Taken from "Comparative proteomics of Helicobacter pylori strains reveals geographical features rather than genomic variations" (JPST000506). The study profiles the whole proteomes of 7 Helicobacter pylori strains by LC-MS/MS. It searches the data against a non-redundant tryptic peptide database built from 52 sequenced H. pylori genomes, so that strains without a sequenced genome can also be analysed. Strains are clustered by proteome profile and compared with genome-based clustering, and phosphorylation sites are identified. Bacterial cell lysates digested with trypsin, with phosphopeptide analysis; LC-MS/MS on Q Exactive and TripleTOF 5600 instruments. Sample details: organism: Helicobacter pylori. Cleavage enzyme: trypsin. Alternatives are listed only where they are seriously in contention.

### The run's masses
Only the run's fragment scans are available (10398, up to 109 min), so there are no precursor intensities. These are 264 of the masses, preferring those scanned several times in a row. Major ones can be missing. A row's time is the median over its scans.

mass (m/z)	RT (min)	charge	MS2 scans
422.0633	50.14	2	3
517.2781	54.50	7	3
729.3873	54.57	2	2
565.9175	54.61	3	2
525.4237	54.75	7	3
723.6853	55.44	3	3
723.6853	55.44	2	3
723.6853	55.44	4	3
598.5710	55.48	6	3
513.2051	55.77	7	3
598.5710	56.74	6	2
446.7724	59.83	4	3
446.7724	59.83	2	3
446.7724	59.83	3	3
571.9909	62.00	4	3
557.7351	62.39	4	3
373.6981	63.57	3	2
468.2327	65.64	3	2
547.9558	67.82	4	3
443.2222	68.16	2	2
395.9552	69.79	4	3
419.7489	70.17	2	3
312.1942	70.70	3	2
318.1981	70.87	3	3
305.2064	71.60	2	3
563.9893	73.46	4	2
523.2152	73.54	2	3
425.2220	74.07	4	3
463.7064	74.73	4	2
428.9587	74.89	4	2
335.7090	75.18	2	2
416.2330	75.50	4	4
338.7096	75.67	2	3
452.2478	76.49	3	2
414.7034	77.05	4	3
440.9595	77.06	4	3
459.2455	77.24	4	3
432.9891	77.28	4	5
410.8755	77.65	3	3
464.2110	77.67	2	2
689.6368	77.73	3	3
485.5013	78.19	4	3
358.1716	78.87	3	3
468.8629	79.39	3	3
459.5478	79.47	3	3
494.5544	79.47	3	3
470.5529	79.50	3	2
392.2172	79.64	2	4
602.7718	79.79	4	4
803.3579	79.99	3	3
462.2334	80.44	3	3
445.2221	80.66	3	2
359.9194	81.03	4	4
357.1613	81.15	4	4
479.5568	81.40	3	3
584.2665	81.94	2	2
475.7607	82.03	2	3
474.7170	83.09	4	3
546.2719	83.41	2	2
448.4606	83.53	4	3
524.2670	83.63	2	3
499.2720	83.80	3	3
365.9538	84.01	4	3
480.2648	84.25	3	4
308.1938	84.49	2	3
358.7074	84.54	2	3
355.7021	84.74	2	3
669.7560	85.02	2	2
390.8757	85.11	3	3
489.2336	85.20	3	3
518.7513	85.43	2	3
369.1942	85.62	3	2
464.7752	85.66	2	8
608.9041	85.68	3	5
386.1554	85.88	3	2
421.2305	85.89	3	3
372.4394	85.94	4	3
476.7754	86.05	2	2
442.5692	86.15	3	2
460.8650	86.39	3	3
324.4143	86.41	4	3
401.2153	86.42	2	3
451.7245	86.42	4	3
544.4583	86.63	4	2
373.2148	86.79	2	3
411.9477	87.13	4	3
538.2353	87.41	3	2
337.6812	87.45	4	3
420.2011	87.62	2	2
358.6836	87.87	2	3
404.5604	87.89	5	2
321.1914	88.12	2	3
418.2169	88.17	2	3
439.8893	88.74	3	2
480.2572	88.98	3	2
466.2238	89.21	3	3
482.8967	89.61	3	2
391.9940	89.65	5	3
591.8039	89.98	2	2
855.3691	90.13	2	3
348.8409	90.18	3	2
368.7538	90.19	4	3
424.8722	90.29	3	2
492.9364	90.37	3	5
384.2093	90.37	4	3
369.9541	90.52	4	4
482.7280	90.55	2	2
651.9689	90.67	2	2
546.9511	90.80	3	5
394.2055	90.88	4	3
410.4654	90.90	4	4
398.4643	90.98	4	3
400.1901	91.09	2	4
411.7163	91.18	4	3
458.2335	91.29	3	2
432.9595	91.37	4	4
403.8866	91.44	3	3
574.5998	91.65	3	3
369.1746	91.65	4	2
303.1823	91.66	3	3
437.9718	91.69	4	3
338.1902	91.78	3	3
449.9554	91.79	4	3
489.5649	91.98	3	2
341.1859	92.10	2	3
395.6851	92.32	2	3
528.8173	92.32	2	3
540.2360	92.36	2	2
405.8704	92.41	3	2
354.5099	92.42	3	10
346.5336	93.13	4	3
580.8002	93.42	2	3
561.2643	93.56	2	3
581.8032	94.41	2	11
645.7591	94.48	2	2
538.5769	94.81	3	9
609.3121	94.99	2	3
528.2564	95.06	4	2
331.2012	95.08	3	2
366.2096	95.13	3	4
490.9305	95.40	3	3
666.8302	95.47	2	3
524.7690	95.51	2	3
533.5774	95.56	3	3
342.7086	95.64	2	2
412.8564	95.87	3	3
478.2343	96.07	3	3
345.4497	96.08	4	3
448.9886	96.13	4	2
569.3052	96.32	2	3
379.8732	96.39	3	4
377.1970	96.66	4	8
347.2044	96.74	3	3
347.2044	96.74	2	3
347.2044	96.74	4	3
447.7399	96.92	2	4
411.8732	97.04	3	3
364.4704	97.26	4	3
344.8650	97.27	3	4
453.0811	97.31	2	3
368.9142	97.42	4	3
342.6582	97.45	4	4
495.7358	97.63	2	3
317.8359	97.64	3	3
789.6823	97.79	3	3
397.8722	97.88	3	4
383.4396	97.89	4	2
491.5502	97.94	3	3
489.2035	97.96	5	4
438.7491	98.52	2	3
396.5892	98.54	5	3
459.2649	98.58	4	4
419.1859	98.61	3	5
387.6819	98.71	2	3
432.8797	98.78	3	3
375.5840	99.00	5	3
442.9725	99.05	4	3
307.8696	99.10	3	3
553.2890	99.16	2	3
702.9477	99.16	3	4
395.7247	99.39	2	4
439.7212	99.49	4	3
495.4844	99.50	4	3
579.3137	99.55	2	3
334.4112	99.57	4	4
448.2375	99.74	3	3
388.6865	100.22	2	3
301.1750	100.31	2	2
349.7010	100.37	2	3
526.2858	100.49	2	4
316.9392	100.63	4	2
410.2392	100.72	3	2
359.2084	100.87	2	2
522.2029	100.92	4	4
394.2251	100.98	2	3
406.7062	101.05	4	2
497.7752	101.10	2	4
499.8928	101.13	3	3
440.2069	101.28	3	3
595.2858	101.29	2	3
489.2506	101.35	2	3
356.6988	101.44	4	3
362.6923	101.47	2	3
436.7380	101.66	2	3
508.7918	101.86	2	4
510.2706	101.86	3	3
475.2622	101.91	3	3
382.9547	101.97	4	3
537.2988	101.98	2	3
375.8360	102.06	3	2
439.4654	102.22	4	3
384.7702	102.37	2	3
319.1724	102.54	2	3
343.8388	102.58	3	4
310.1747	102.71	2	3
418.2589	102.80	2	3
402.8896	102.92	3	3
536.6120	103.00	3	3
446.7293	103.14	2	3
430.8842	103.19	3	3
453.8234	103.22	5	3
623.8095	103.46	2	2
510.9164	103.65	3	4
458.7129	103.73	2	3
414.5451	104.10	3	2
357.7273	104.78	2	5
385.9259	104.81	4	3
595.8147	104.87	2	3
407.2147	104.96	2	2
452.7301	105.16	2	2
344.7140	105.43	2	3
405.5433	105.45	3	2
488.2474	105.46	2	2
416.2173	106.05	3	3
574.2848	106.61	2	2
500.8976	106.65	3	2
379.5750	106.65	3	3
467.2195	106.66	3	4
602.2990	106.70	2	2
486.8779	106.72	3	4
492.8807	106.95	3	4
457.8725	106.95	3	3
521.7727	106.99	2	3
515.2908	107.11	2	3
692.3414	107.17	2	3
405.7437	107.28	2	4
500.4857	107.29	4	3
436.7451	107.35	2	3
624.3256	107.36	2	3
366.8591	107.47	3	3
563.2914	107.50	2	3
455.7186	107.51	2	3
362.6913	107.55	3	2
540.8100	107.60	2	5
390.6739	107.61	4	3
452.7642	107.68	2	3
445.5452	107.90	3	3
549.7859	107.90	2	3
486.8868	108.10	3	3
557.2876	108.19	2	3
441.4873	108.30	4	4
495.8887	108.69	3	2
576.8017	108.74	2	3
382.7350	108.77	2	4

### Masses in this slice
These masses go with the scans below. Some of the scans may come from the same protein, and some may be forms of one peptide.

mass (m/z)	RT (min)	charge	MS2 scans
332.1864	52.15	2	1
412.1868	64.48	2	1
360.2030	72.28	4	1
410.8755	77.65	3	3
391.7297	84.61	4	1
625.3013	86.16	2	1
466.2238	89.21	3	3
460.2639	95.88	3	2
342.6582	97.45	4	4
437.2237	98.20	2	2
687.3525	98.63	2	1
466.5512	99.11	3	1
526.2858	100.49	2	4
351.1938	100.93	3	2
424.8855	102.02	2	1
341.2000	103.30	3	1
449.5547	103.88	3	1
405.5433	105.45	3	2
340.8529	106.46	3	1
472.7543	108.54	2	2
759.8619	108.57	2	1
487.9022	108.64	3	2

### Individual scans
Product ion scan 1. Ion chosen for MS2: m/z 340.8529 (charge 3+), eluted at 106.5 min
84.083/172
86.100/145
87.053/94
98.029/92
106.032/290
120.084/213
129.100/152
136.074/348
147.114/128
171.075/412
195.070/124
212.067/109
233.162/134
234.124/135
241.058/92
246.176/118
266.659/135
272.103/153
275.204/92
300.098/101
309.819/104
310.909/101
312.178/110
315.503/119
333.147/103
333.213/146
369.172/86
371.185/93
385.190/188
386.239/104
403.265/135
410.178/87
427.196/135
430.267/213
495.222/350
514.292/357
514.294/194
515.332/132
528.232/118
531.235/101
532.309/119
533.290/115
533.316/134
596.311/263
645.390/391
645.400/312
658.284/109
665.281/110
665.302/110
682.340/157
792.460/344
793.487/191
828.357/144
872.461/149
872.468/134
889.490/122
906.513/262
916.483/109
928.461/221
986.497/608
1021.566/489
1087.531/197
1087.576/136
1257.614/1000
Peak annotations: 147.11 (y1 +K); 275.20 (y2 +K); 403.27 (y3 +Q); 532.31 (y4 +E); 266.66 (y4^2+); 645.39 (y5 +L); 792.46 (y6 +F); 906.51 (y7 +N); 386.24 (y3-17); 514.29 (y4-18); 889.49 (y7-17); 212.07 (b2-17)
Proposed peptide: NNFLEQKK
P(correct): 99%
Runners-up: none in contention
Protein: Bifunctional DNA-directed RNA polymerase subunit beta-beta' (rpoBC, O25806)

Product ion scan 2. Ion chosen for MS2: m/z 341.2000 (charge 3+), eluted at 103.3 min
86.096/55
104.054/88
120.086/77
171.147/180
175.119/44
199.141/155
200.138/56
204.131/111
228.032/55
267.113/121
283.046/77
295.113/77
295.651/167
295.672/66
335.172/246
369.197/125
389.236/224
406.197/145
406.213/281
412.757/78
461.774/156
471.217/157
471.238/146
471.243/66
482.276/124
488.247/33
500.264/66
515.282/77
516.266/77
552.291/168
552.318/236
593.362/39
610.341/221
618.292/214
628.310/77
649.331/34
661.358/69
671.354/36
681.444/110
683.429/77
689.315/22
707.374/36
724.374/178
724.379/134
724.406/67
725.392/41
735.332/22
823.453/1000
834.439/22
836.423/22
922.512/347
Peak annotations: 175.12 (y1 +R); 369.20 (y2 +H(cam)); 482.28 (y3 +L); 610.34 (y4 +Q); 724.38 (y5 +N); 823.45 (y6 +V); 922.51 (y7 +V); 461.77 (y7^2+); 199.14 (b2 +VV); 171.15 (a2); 86.10 (Imm-L/I)
Proposed peptide: VVVNQLH(cam)R
P(correct): 90%
Runners-up: none in contention
Protein: Bifunctional DNA-directed RNA polymerase subunit beta-beta' (rpoBC, O25806)

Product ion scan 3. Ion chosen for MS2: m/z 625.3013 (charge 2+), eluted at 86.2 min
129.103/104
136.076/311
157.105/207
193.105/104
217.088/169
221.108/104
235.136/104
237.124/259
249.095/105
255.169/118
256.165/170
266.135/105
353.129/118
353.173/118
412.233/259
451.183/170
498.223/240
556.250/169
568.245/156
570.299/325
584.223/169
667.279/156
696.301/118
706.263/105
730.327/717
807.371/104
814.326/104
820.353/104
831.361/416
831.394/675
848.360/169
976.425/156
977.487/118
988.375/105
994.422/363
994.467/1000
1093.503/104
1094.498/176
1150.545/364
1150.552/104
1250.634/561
Peak annotations: 412.23 (y3 +H(cam)AK); 570.30 (y5 +GT); 730.33 (y6 +C(cam)); 831.39 (y7 +T); 994.42 (y8 +Y); 1093.50 (y9 +V); 1150.55 (y10 +G); 256.17 (b3 +VGV); 976.43 (y8-18); 820.35 (b8-18); 129.10 (a2); 136.08 (Imm-Y)
Proposed peptide: VGVYTC(cam)GTH(cam)AK
P(correct): 75%
Runners-up: none in contention
Protein: a variant or close relative of Cytosol aminopeptidase (pepA, O25294), if the peptide is right

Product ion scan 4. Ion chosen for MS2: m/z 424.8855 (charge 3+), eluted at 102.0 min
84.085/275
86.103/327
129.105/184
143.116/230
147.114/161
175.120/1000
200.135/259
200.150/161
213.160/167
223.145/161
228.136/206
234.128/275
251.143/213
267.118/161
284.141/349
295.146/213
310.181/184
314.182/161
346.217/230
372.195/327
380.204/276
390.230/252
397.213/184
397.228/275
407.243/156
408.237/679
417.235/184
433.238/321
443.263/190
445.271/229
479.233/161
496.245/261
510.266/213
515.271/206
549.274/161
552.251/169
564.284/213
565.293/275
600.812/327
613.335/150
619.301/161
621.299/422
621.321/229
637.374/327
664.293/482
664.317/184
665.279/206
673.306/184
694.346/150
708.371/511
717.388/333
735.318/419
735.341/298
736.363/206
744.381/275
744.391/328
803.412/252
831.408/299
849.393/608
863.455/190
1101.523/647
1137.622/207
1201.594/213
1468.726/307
Peak annotations: nothing assigned
Proposed peptide: unknown

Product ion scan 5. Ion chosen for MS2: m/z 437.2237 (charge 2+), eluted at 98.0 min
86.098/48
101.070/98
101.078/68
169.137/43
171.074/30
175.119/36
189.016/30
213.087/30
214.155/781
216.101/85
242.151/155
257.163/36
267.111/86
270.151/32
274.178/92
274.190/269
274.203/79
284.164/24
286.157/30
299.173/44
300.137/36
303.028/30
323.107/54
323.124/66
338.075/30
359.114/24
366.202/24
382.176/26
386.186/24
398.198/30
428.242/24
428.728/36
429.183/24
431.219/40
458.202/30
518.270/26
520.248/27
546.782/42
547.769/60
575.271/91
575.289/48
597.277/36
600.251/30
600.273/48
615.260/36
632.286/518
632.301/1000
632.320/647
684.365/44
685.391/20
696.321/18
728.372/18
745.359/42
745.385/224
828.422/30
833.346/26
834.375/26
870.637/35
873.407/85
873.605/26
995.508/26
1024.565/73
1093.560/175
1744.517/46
Peak annotations: 175.12 (y1 +R); 274.19 (y2 +V); 575.27 (y5 +GED); 632.30 (y6 +G); 745.39 (y7 +L); 242.15 (b2 +(cam)-AL); 299.17 (b3 +G); 600.27 (b6 +GED); 257.16 (y2-17); 101.07 (a1); 214.16 (a2); 86.10 (Imm-L/I)
Proposed peptide: (cam)-ALGGEDVR
P(correct): 85%
Runners-up: none in contention
Protein: Alpha-2-HS-glycoprotein (AHSG, P12763, Bos taurus), a common contaminant

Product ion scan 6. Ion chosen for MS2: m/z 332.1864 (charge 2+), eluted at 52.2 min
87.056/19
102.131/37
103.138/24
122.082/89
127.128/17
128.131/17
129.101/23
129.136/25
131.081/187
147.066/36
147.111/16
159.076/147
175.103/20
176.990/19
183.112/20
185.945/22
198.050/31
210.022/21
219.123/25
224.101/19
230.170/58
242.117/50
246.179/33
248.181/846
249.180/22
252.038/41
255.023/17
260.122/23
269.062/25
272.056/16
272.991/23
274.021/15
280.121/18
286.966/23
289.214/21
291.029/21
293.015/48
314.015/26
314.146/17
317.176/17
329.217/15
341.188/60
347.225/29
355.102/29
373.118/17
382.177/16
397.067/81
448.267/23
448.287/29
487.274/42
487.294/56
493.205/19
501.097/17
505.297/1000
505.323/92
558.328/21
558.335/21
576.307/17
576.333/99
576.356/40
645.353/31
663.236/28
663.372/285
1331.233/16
Peak annotations: 147.11 (y1 +K); 246.18 (y2 +V); 347.23 (y3 +T); 448.27 (y4 +T); 505.30 (y5 +G); 576.33 (y6 +A); 159.08 (b2 +SA); 129.10 (y1-18); 329.22 (y3-18); 487.29 (y5-18); 558.33 (y6-18); 131.08 (a2); 260.12 (internal GTT)
Proposed peptide: SAGTTVK
P(correct): 95%
Runners-up: none in contention
Protein: Adhesin (alpA, A0PAR6)

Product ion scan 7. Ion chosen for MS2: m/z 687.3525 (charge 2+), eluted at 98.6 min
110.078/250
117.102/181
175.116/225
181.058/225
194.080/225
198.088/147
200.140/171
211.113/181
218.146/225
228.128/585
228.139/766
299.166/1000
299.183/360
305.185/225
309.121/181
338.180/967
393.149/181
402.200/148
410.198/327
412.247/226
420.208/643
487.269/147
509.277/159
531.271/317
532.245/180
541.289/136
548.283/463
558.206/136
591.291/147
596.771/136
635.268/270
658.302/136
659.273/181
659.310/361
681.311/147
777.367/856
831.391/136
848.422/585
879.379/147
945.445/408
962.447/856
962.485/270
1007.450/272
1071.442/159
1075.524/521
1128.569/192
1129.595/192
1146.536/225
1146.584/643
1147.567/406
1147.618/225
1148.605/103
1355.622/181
Peak annotations: 218.15 (y2 +AK); 305.19 (y3 +S); 420.21 (y4 +N(deam)); 777.37 (y7 +TQQ); 848.42 (y8 +A); 962.45 (y9 +N); 1075.52 (y10 +L); 1146.58 (y11 +A); 299.17 (b3 +VQA); 412.25 (b4 +L); 402.20 (y4-18); 658.30 (y6-18); 659.31 (y6-17); 831.39 (y8-17); 945.45 (y9-17); 1128.57 (y11-18); 509.28 (b5-17); 200.14 (a2)
Proposed peptide: VQALNATQQN(deam)SAK
P(correct): 90%
Runners-up: none in contention
Protein: Protein disulfide-isomerase DsbK (dsbK, A0A7K1NYD7)

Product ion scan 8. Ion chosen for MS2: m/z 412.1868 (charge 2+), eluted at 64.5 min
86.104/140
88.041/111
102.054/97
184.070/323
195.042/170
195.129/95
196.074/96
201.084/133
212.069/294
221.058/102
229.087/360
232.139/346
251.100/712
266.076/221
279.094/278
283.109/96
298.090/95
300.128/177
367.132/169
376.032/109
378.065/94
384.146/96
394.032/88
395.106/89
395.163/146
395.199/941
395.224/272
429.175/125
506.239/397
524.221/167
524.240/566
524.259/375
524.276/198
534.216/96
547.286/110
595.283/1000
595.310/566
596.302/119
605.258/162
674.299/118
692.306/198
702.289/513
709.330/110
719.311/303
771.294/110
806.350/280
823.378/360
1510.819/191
Peak annotations: 232.14 (y2 +GR); 395.20 (y3 +Y); 524.24 (y4 +E); 595.28 (y5 +A); 709.33 (y6 +N); 300.13 (b3 +NNA); 429.18 (b4 +E); 506.24 (y4-18); 692.31 (y6-17); 212.07 (b2-17); 102.05 (Imm-E)
Proposed peptide: NNAEYGR
P(correct): 99%
Runners-up: none in contention
Protein: Outer membrane beta-barrel protein HofC (hofC, A0A0T6M6C4)

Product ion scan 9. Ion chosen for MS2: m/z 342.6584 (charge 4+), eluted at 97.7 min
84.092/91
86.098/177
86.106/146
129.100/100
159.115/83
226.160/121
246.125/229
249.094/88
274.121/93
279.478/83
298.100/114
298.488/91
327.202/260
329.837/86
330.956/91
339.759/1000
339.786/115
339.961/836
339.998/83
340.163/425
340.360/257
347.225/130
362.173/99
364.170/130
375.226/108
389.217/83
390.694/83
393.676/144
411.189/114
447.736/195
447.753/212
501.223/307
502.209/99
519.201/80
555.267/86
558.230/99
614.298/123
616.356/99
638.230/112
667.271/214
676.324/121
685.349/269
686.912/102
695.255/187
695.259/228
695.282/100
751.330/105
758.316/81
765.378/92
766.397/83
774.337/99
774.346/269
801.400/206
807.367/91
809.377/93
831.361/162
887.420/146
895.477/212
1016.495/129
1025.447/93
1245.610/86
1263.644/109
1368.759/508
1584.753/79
Peak annotations: nothing assigned
Proposed peptide: unidentified

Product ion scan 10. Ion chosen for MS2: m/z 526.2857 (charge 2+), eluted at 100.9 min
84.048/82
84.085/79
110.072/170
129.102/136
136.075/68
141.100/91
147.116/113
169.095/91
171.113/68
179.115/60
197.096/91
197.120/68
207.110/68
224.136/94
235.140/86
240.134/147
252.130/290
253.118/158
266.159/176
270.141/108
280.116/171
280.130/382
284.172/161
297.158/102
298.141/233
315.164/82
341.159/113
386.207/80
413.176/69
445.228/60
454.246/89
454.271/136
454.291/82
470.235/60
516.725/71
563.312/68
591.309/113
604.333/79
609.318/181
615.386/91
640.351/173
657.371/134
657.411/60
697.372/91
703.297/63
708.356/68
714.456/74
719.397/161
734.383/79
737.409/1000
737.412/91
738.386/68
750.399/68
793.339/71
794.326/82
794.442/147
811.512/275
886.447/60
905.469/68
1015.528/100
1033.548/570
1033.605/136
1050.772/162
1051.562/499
Peak annotations: 284.17 (y2 +HK); 454.27 (y4 +GI); 640.35 (y5 +W); 737.41 (y6 +P); 315.16 (b2 +(cam)-EK); 905.47 (b7); 129.10 (y1-18); 266.16 (y2-18); 297.16 (b2-18); 298.14 (b2-17); 750.40 (b6-18); 1051.56 (prec); 341.16 (internal PWG); 454.25 (internal PWGI); 110.07 (Imm-H)
Proposed peptide: (cam)-EKPWGIHK
P(correct): 45%
Runners-up: EK(cam)PWGIHK, probability 20%; E(cam)KPWGIHK, probability 10%
The fragments leave the site open.
Protein: Outer membrane beta-barrel protein HofC (hofC, A0A0T6M6C4), if the peptide is right

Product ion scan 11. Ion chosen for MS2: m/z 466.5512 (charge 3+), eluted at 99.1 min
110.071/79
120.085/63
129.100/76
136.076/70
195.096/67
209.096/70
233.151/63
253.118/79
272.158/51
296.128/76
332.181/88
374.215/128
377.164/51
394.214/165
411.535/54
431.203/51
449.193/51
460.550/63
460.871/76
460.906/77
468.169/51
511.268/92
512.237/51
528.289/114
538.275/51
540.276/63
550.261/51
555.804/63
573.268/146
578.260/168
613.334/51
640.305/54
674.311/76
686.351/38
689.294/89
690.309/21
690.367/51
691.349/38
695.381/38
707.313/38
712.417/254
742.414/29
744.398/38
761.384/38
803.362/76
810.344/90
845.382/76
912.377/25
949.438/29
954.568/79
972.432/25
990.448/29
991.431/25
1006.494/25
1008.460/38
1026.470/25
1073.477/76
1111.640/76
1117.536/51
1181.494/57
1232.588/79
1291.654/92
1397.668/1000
Peak annotations: 253.12 (y2 +SF); 578.26 (y5 +STH); 707.31 (y6 +Q(deam)); 528.29 (b4); 691.35 (b5 +Y); 1008.46 (b8 +Q(deam)ST); 573.27 (b9^2+ +H); 1232.59 (b10 +S); 689.29 (y6-18); 511.27 (b4-17); 803.36 (b6-17); 990.45 (b8-18); 991.43 (b8-17); 460.55 (prec-18^3+); 460.87 (prec-17^3+); 110.07 (Imm-H); 136.08 (Imm-Y)
Proposed peptide: KRENYQ(deam)STHSF
P(correct): 95%
Runners-up: none in contention
Protein: Hydrogenase/urease maturation factor HypB (hypB, Q9ZKU8)

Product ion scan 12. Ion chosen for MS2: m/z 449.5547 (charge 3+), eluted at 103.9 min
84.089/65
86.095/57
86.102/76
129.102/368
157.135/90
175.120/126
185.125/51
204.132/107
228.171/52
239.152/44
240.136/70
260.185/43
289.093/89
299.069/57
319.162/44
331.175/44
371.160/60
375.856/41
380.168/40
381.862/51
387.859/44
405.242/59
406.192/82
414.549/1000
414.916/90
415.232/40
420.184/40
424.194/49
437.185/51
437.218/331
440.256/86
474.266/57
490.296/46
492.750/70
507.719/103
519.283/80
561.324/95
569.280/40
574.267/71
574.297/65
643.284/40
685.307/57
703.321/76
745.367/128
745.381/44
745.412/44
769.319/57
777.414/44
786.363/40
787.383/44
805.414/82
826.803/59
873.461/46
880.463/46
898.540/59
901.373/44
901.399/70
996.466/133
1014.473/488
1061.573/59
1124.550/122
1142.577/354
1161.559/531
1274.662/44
Peak annotations: nothing assigned
Proposed peptide: unidentified

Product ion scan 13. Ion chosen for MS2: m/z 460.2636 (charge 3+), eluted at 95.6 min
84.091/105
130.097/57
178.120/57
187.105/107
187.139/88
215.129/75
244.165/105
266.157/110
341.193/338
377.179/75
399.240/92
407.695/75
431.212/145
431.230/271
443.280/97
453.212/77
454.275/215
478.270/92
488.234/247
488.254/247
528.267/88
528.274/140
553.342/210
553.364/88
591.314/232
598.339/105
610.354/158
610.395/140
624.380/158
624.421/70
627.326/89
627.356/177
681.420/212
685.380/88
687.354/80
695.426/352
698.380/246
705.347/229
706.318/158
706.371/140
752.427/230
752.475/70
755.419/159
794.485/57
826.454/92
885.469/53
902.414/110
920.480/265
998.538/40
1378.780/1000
Peak annotations: 341.19 (y2 +H(cam)K); 454.28 (y3 +I); 553.34 (y4 +V); 752.43 (y7 +AAG); 431.23 (b5); 528.27 (b6 +P); 627.36 (b7 +V); 698.38 (b8 +A); 826.45 (b10 +AG); 1378.78 (prec)
Proposed peptide: KGSSAPVAAGVIH(cam)K
P(correct): 55%
Runners-up: KGSSAPVAAGVIHK(cam), probability 10%; (cam)-KGSSAPVAAGVIHK, probability 5%
The fragments leave the site open.
Protein: Ribosome-binding ATPase YchF (ychF, A0A1Q9J8R5), if the peptide is right

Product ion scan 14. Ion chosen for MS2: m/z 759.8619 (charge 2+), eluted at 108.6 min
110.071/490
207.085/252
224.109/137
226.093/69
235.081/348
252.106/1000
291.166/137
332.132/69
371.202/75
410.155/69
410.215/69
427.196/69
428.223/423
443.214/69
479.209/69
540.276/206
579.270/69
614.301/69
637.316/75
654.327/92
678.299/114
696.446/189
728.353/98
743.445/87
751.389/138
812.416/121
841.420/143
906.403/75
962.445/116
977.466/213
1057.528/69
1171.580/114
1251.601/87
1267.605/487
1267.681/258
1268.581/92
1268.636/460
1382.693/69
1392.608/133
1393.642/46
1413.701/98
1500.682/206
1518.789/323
Peak annotations: nothing assigned
Proposed peptide: unknown

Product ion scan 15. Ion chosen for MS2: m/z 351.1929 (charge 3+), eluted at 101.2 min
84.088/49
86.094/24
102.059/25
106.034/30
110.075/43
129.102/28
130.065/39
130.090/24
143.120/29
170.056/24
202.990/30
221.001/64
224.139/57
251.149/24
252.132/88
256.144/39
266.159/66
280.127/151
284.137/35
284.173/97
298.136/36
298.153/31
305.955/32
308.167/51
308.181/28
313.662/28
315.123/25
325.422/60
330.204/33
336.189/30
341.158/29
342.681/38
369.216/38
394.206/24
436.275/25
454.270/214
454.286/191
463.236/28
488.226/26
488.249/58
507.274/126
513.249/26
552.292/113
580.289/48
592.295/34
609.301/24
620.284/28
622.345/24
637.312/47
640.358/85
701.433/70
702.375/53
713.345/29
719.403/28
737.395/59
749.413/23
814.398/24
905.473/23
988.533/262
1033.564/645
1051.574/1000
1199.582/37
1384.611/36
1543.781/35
Peak annotations: 284.17 (y2 +HK); 454.27 (y4 +GI); 640.36 (y5 +W); 737.40 (y6 +P); 905.47 (b7); 129.10 (y1-18); 266.16 (y2-18); 298.14 (b2-17); 394.21 (b3-18); 580.29 (b4-18); 637.31 (b5-18); 1051.57 (prec); 86.09 (Imm-L/I)
Proposed peptide: (cam)-EKPWGIHK
P(correct): 30%
Runners-up: EK(cam)PWGIHK, probability 5%
The fragments leave the site open.
Protein: Outer membrane beta-barrel protein HofC (hofC, A0A0T6M6C4), if the peptide is right

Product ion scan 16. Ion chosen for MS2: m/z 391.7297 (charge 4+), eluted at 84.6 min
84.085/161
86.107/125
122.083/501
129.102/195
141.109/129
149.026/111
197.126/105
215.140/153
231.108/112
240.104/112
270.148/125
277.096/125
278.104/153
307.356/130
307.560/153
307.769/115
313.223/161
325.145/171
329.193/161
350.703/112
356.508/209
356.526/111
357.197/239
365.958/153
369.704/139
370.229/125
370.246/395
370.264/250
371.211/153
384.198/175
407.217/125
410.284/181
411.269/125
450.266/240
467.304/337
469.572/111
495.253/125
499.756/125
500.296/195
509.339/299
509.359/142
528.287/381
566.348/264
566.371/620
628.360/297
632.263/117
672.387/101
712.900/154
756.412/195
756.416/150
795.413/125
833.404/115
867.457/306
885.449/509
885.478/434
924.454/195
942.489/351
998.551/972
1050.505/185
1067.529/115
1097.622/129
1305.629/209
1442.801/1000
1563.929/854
Peak annotations: nothing assigned
Proposed peptide: no confident match

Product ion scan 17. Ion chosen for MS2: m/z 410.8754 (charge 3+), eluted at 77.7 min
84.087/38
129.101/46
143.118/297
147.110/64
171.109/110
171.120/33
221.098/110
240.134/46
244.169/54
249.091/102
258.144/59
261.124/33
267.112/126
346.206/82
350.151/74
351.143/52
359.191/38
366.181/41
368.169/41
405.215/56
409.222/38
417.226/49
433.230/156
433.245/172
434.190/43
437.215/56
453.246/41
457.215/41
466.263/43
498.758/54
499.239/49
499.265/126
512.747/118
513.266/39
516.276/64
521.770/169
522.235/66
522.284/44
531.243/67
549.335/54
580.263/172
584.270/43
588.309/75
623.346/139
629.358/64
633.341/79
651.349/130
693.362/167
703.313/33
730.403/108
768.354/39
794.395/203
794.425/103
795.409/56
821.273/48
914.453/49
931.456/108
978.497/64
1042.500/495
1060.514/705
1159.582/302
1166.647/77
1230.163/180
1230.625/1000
Peak annotations: 147.11 (y1 +K); 346.21 (y3 +AQ); 433.25 (y4 +S); 693.36 (y6 +LM(ox)); 794.40 (y7 +T); 931.46 (y8 +H); 1060.51 (y9 +E); 1159.58 (y10 +V); 171.11 (b2 +AV); 437.22 (b4 +EH); 651.35 (b6 +TL); 129.10 (y1-18); 258.14 (y2-17); 516.28 (y5-64); 629.36 (y6-64); 914.45 (y8-17); 1042.50 (y9-18); 522.24 (y9-17^2+); 633.34 (b6-18); 143.12 (a2); 409.22 (a4); 1230.63 (prec)
Proposed peptide: AVEHTLM(ox)SAQK
P(correct): 75%
Runners-up: none in contention

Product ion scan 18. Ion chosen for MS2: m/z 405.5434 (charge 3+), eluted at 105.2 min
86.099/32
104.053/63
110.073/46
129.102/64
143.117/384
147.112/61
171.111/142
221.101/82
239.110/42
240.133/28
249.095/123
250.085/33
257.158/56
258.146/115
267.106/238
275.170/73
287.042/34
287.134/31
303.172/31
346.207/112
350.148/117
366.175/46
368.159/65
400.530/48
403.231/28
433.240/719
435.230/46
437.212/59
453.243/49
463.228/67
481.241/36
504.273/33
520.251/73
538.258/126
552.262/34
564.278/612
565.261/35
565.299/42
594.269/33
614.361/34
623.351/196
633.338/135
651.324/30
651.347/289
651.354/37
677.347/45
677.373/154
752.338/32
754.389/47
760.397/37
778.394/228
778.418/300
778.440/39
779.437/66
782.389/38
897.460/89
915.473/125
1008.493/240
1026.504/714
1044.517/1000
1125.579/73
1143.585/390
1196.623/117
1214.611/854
Peak annotations: 147.11 (y1 +K); 275.17 (y2 +Q); 346.21 (y3 +A); 433.24 (y4 +S); 564.28 (y5 +M); 677.37 (y6 +L); 778.42 (y7 +T); 915.47 (y8 +H); 1044.52 (y9 +E); 1143.59 (y10 +V); 171.11 (b2 +AV); 437.21 (b4 +EH); 538.26 (b5 +T); 651.35 (b6 +L); 782.39 (b7 +M); 129.10 (y1-18); 257.16 (y2-18); 258.15 (y2-17); 760.40 (y7-18); 897.46 (y8-18); 1026.50 (y9-18); 1125.58 (y10-18); 520.25 (b5-18); 633.34 (b6-18); 143.12 (a2); 623.35 (a6); 754.39 (a7); 1214.61 (prec); 267.11 (internal EH); 287.13 (internal SAQ); 350.15 (internal EHT-18); 366.18 (internal VEH); 368.16 (internal EHT); 481.24 (internal EHTL); 86.10 (Imm-L/I); 104.05 (Imm-M); 110.07 (Imm-H)
Proposed peptide: AVEHTLMSAQK
P(correct): 75%
Runners-up: none in contention

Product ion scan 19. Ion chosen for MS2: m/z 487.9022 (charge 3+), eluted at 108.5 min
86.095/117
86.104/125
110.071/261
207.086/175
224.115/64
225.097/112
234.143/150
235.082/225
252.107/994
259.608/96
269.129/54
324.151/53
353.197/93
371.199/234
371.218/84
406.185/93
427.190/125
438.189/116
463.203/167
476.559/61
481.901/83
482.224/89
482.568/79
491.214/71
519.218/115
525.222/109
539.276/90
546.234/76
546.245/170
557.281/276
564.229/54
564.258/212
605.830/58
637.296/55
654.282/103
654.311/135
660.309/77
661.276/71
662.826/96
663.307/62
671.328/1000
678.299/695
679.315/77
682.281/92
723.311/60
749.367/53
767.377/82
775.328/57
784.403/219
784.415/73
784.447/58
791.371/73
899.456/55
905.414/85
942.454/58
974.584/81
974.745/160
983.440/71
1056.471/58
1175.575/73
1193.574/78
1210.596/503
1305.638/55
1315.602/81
Peak annotations: 234.14 (y2 +SK); 371.20 (y3 +H); 557.28 (y4 +W); 671.33 (y5 +N); 784.42 (y6 +I); 1210.60 (y11); 662.83 (y12^2+ +N); 252.11 (b2 +HN); 406.19 (b4 +PG); 463.20 (b5 +G); 564.26 (b6 +T); 678.30 (b7 +N); 791.37 (b8 +I); 905.41 (b9 +N); 546.25 (b10^2+ +W); 1315.60 (b12 +HS); 353.20 (y3-18); 539.28 (y4-18); 654.31 (y5-17); 767.38 (y6-17); 1193.57 (y11-17); 235.08 (b2-17); 661.28 (b7-17); 224.12 (a2); 481.90 (prec-18^3+); 482.22 (prec-17^3+); 207.09 (internal HS-18); 225.10 (internal HS); 427.19 (internal PGGTN); 438.19 (internal NWH); 525.22 (internal NWHS); 86.10 (Imm-L/I); 110.07 (Imm-H)
Proposed peptide: HNPGGTNINWHSK
P(correct): 99%
Runners-up: none in contention
Protein: Hop family outer membrane protein HopE (hopE, A0A0L0Q522)

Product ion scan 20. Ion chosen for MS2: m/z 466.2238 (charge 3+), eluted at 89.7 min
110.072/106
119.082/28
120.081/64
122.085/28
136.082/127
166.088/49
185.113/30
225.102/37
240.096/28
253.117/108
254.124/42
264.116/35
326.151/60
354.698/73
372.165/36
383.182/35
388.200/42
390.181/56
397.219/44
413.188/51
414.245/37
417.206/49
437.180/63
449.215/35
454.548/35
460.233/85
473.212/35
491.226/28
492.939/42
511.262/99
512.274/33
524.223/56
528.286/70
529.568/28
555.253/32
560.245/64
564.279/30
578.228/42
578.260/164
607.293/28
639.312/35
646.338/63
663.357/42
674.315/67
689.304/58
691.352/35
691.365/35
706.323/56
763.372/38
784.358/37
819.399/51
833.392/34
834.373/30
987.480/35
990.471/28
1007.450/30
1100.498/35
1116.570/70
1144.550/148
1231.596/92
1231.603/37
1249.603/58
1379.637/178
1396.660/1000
Compared with scan 11, the neutral mass is about 0.98 Da lighter. The peaks in common include scan 11's b4, b5, y2 and y5. Moved by the same mass: scan 11's b10 to 1231.60, y6 to 706.32.
Peak annotations: 166.09 (y1 +F); 253.12 (y2 +S); 390.18 (y3 +H); 491.23 (y4 +T); 578.26 (y5 +S); 706.32 (y6 +Q); 414.25 (b3 +KRE); 528.29 (b4 +N); 691.35 (b5 +Y); 819.40 (b6 +Q); 1144.55 (b9 +STH); 1231.60 (b10 +S); 372.17 (y3-18); 473.21 (y4-18); 560.25 (y5-18); 397.22 (b3-17); 511.26 (b4-17); 674.32 (b5-17); 990.47 (b8-17); 607.29 (b10-18^2+); 663.36 (a5); 1396.66 (prec); 110.07 (Imm-H); 120.08 (Imm-F)
Proposed peptide: KRENYQSTHSF
P(correct): 99%
Runners-up: none in contention
Protein: Hydrogenase/urease maturation factor HypB (hypB, Q9ZKU8)

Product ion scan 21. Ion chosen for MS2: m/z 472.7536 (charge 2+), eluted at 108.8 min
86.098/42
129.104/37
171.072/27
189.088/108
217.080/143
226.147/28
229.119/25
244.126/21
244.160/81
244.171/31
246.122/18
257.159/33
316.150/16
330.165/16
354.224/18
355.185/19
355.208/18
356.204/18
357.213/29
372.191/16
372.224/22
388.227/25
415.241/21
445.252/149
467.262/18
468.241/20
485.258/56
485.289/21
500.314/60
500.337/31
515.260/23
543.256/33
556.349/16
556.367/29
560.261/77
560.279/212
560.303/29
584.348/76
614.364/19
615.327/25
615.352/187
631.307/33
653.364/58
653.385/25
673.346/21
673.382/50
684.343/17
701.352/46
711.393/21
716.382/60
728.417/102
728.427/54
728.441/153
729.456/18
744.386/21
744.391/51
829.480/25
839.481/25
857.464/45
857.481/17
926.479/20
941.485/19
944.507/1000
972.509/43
Peak annotations: 372.22 (y3 +QPK); 500.31 (y4 +K); 615.35 (y5 +D); 728.43 (y6 +I); 857.48 (y7 +E); 217.08 (b2 +SE); 330.17 (b3 +I); 701.35 (b6 +DKQ); 129.10 (y1-18); 711.39 (y6-17); 356.20 (y6-17^2+); 189.09 (a2); 673.35 (a6); 944.51 (prec); 86.10 (Imm-L/I)
Proposed peptide: SEIDKQPK
P(correct): 99%
Runners-up: none in contention
Protein: Putative peptidyl-prolyl cis-trans isomerase HP_0175 (HP_0175, P56112) (or a close relative)

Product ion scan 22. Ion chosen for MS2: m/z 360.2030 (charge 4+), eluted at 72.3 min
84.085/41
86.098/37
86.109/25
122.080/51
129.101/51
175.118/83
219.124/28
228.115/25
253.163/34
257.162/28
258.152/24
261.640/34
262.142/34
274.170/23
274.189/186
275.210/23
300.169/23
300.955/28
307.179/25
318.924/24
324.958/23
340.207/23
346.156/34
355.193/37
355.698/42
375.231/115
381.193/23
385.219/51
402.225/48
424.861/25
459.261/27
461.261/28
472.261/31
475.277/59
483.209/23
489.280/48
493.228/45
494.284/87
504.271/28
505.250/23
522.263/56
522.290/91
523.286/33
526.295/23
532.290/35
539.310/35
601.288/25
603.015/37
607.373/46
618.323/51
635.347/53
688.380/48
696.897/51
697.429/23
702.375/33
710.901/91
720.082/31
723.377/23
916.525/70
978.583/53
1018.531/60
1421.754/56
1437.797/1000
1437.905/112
Peak annotations: 175.12 (y1 +R); 274.19 (y2 +V); 375.23 (y3 +T); 489.28 (y4 +N); 618.32 (y5 +E); 402.23 (y6^2+ +K(cam)); 916.53 (y7 +L); 385.22 (b3 +LRD); 261.64 (b4^2+ +H); 532.29 (b8^2+); 355.19 (b8^3+); 257.16 (y2-17); 472.26 (y4-17); 601.29 (y5-17); 253.16 (b2-17); 504.27 (b4-18); 505.25 (b4-17); 523.29 (b8-18^2+); 355.70 (prec-18^4+); 1437.80 (prec); 86.10 (Imm-L/I)
Proposed peptide: LRDHLK(cam)ENTVR
P(correct): 75%
Runners-up: none in contention
Protein: Protein disulfide-isomerase DsbK (dsbK, A0A7K1NYD7), if the peptide is right

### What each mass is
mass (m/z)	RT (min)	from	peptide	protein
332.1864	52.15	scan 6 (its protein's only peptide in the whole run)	SAGTTVK	alpA (rests on one peptide)
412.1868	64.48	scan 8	NNAEYGR	hofC
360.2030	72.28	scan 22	LRDHLK(cam)ENTVR (uncertain)	dsbK, if the peptide is right
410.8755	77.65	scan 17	AVEHTLM(ox)SAQK (uncertain)	-
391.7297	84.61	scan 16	unassigned	-
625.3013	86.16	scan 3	VGVYTC(cam)GTH(cam)AK (uncertain)	a variant or close relative of pepA, if the peptide is right
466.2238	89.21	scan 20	KRENYQSTHSF	hypB
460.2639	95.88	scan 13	KGSSAPVAAGVIH(cam)K (uncertain)	ychF, if the peptide is right
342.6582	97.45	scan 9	unassigned	-
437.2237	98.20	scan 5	(cam)-ALGGEDVR	AHSG of Bos taurus, a contaminant
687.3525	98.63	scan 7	VQALNATQQN(deam)SAK	dsbK
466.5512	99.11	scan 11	KRENYQ(deam)STHSF	hypB
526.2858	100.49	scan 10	(cam)-EKPWGIHK (only a guess)	hofC, if the peptide is right
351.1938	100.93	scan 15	(cam)-EKPWGIHK (only a guess)	hofC, if the peptide is right
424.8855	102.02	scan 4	unassigned	-
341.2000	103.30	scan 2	VVVNQLH(cam)R	rpoBC
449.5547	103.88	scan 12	unassigned	-
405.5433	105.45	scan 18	AVEHTLMSAQK (uncertain)	-
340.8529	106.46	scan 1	NNFLEQKK	rpoBC
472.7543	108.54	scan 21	SEIDKQPK	HP_0175 (or a close relative)
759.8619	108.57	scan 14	unassigned	-
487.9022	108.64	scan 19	HNPGGTNINWHSK	hopE

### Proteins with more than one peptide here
- Scans 1 and 2: 2 peptides of Bifunctional DNA-directed RNA polymerase subunit beta-beta' (rpoBC, O25806). These scans cover residues 147-154 and 1044-1051 of its 2890 residues.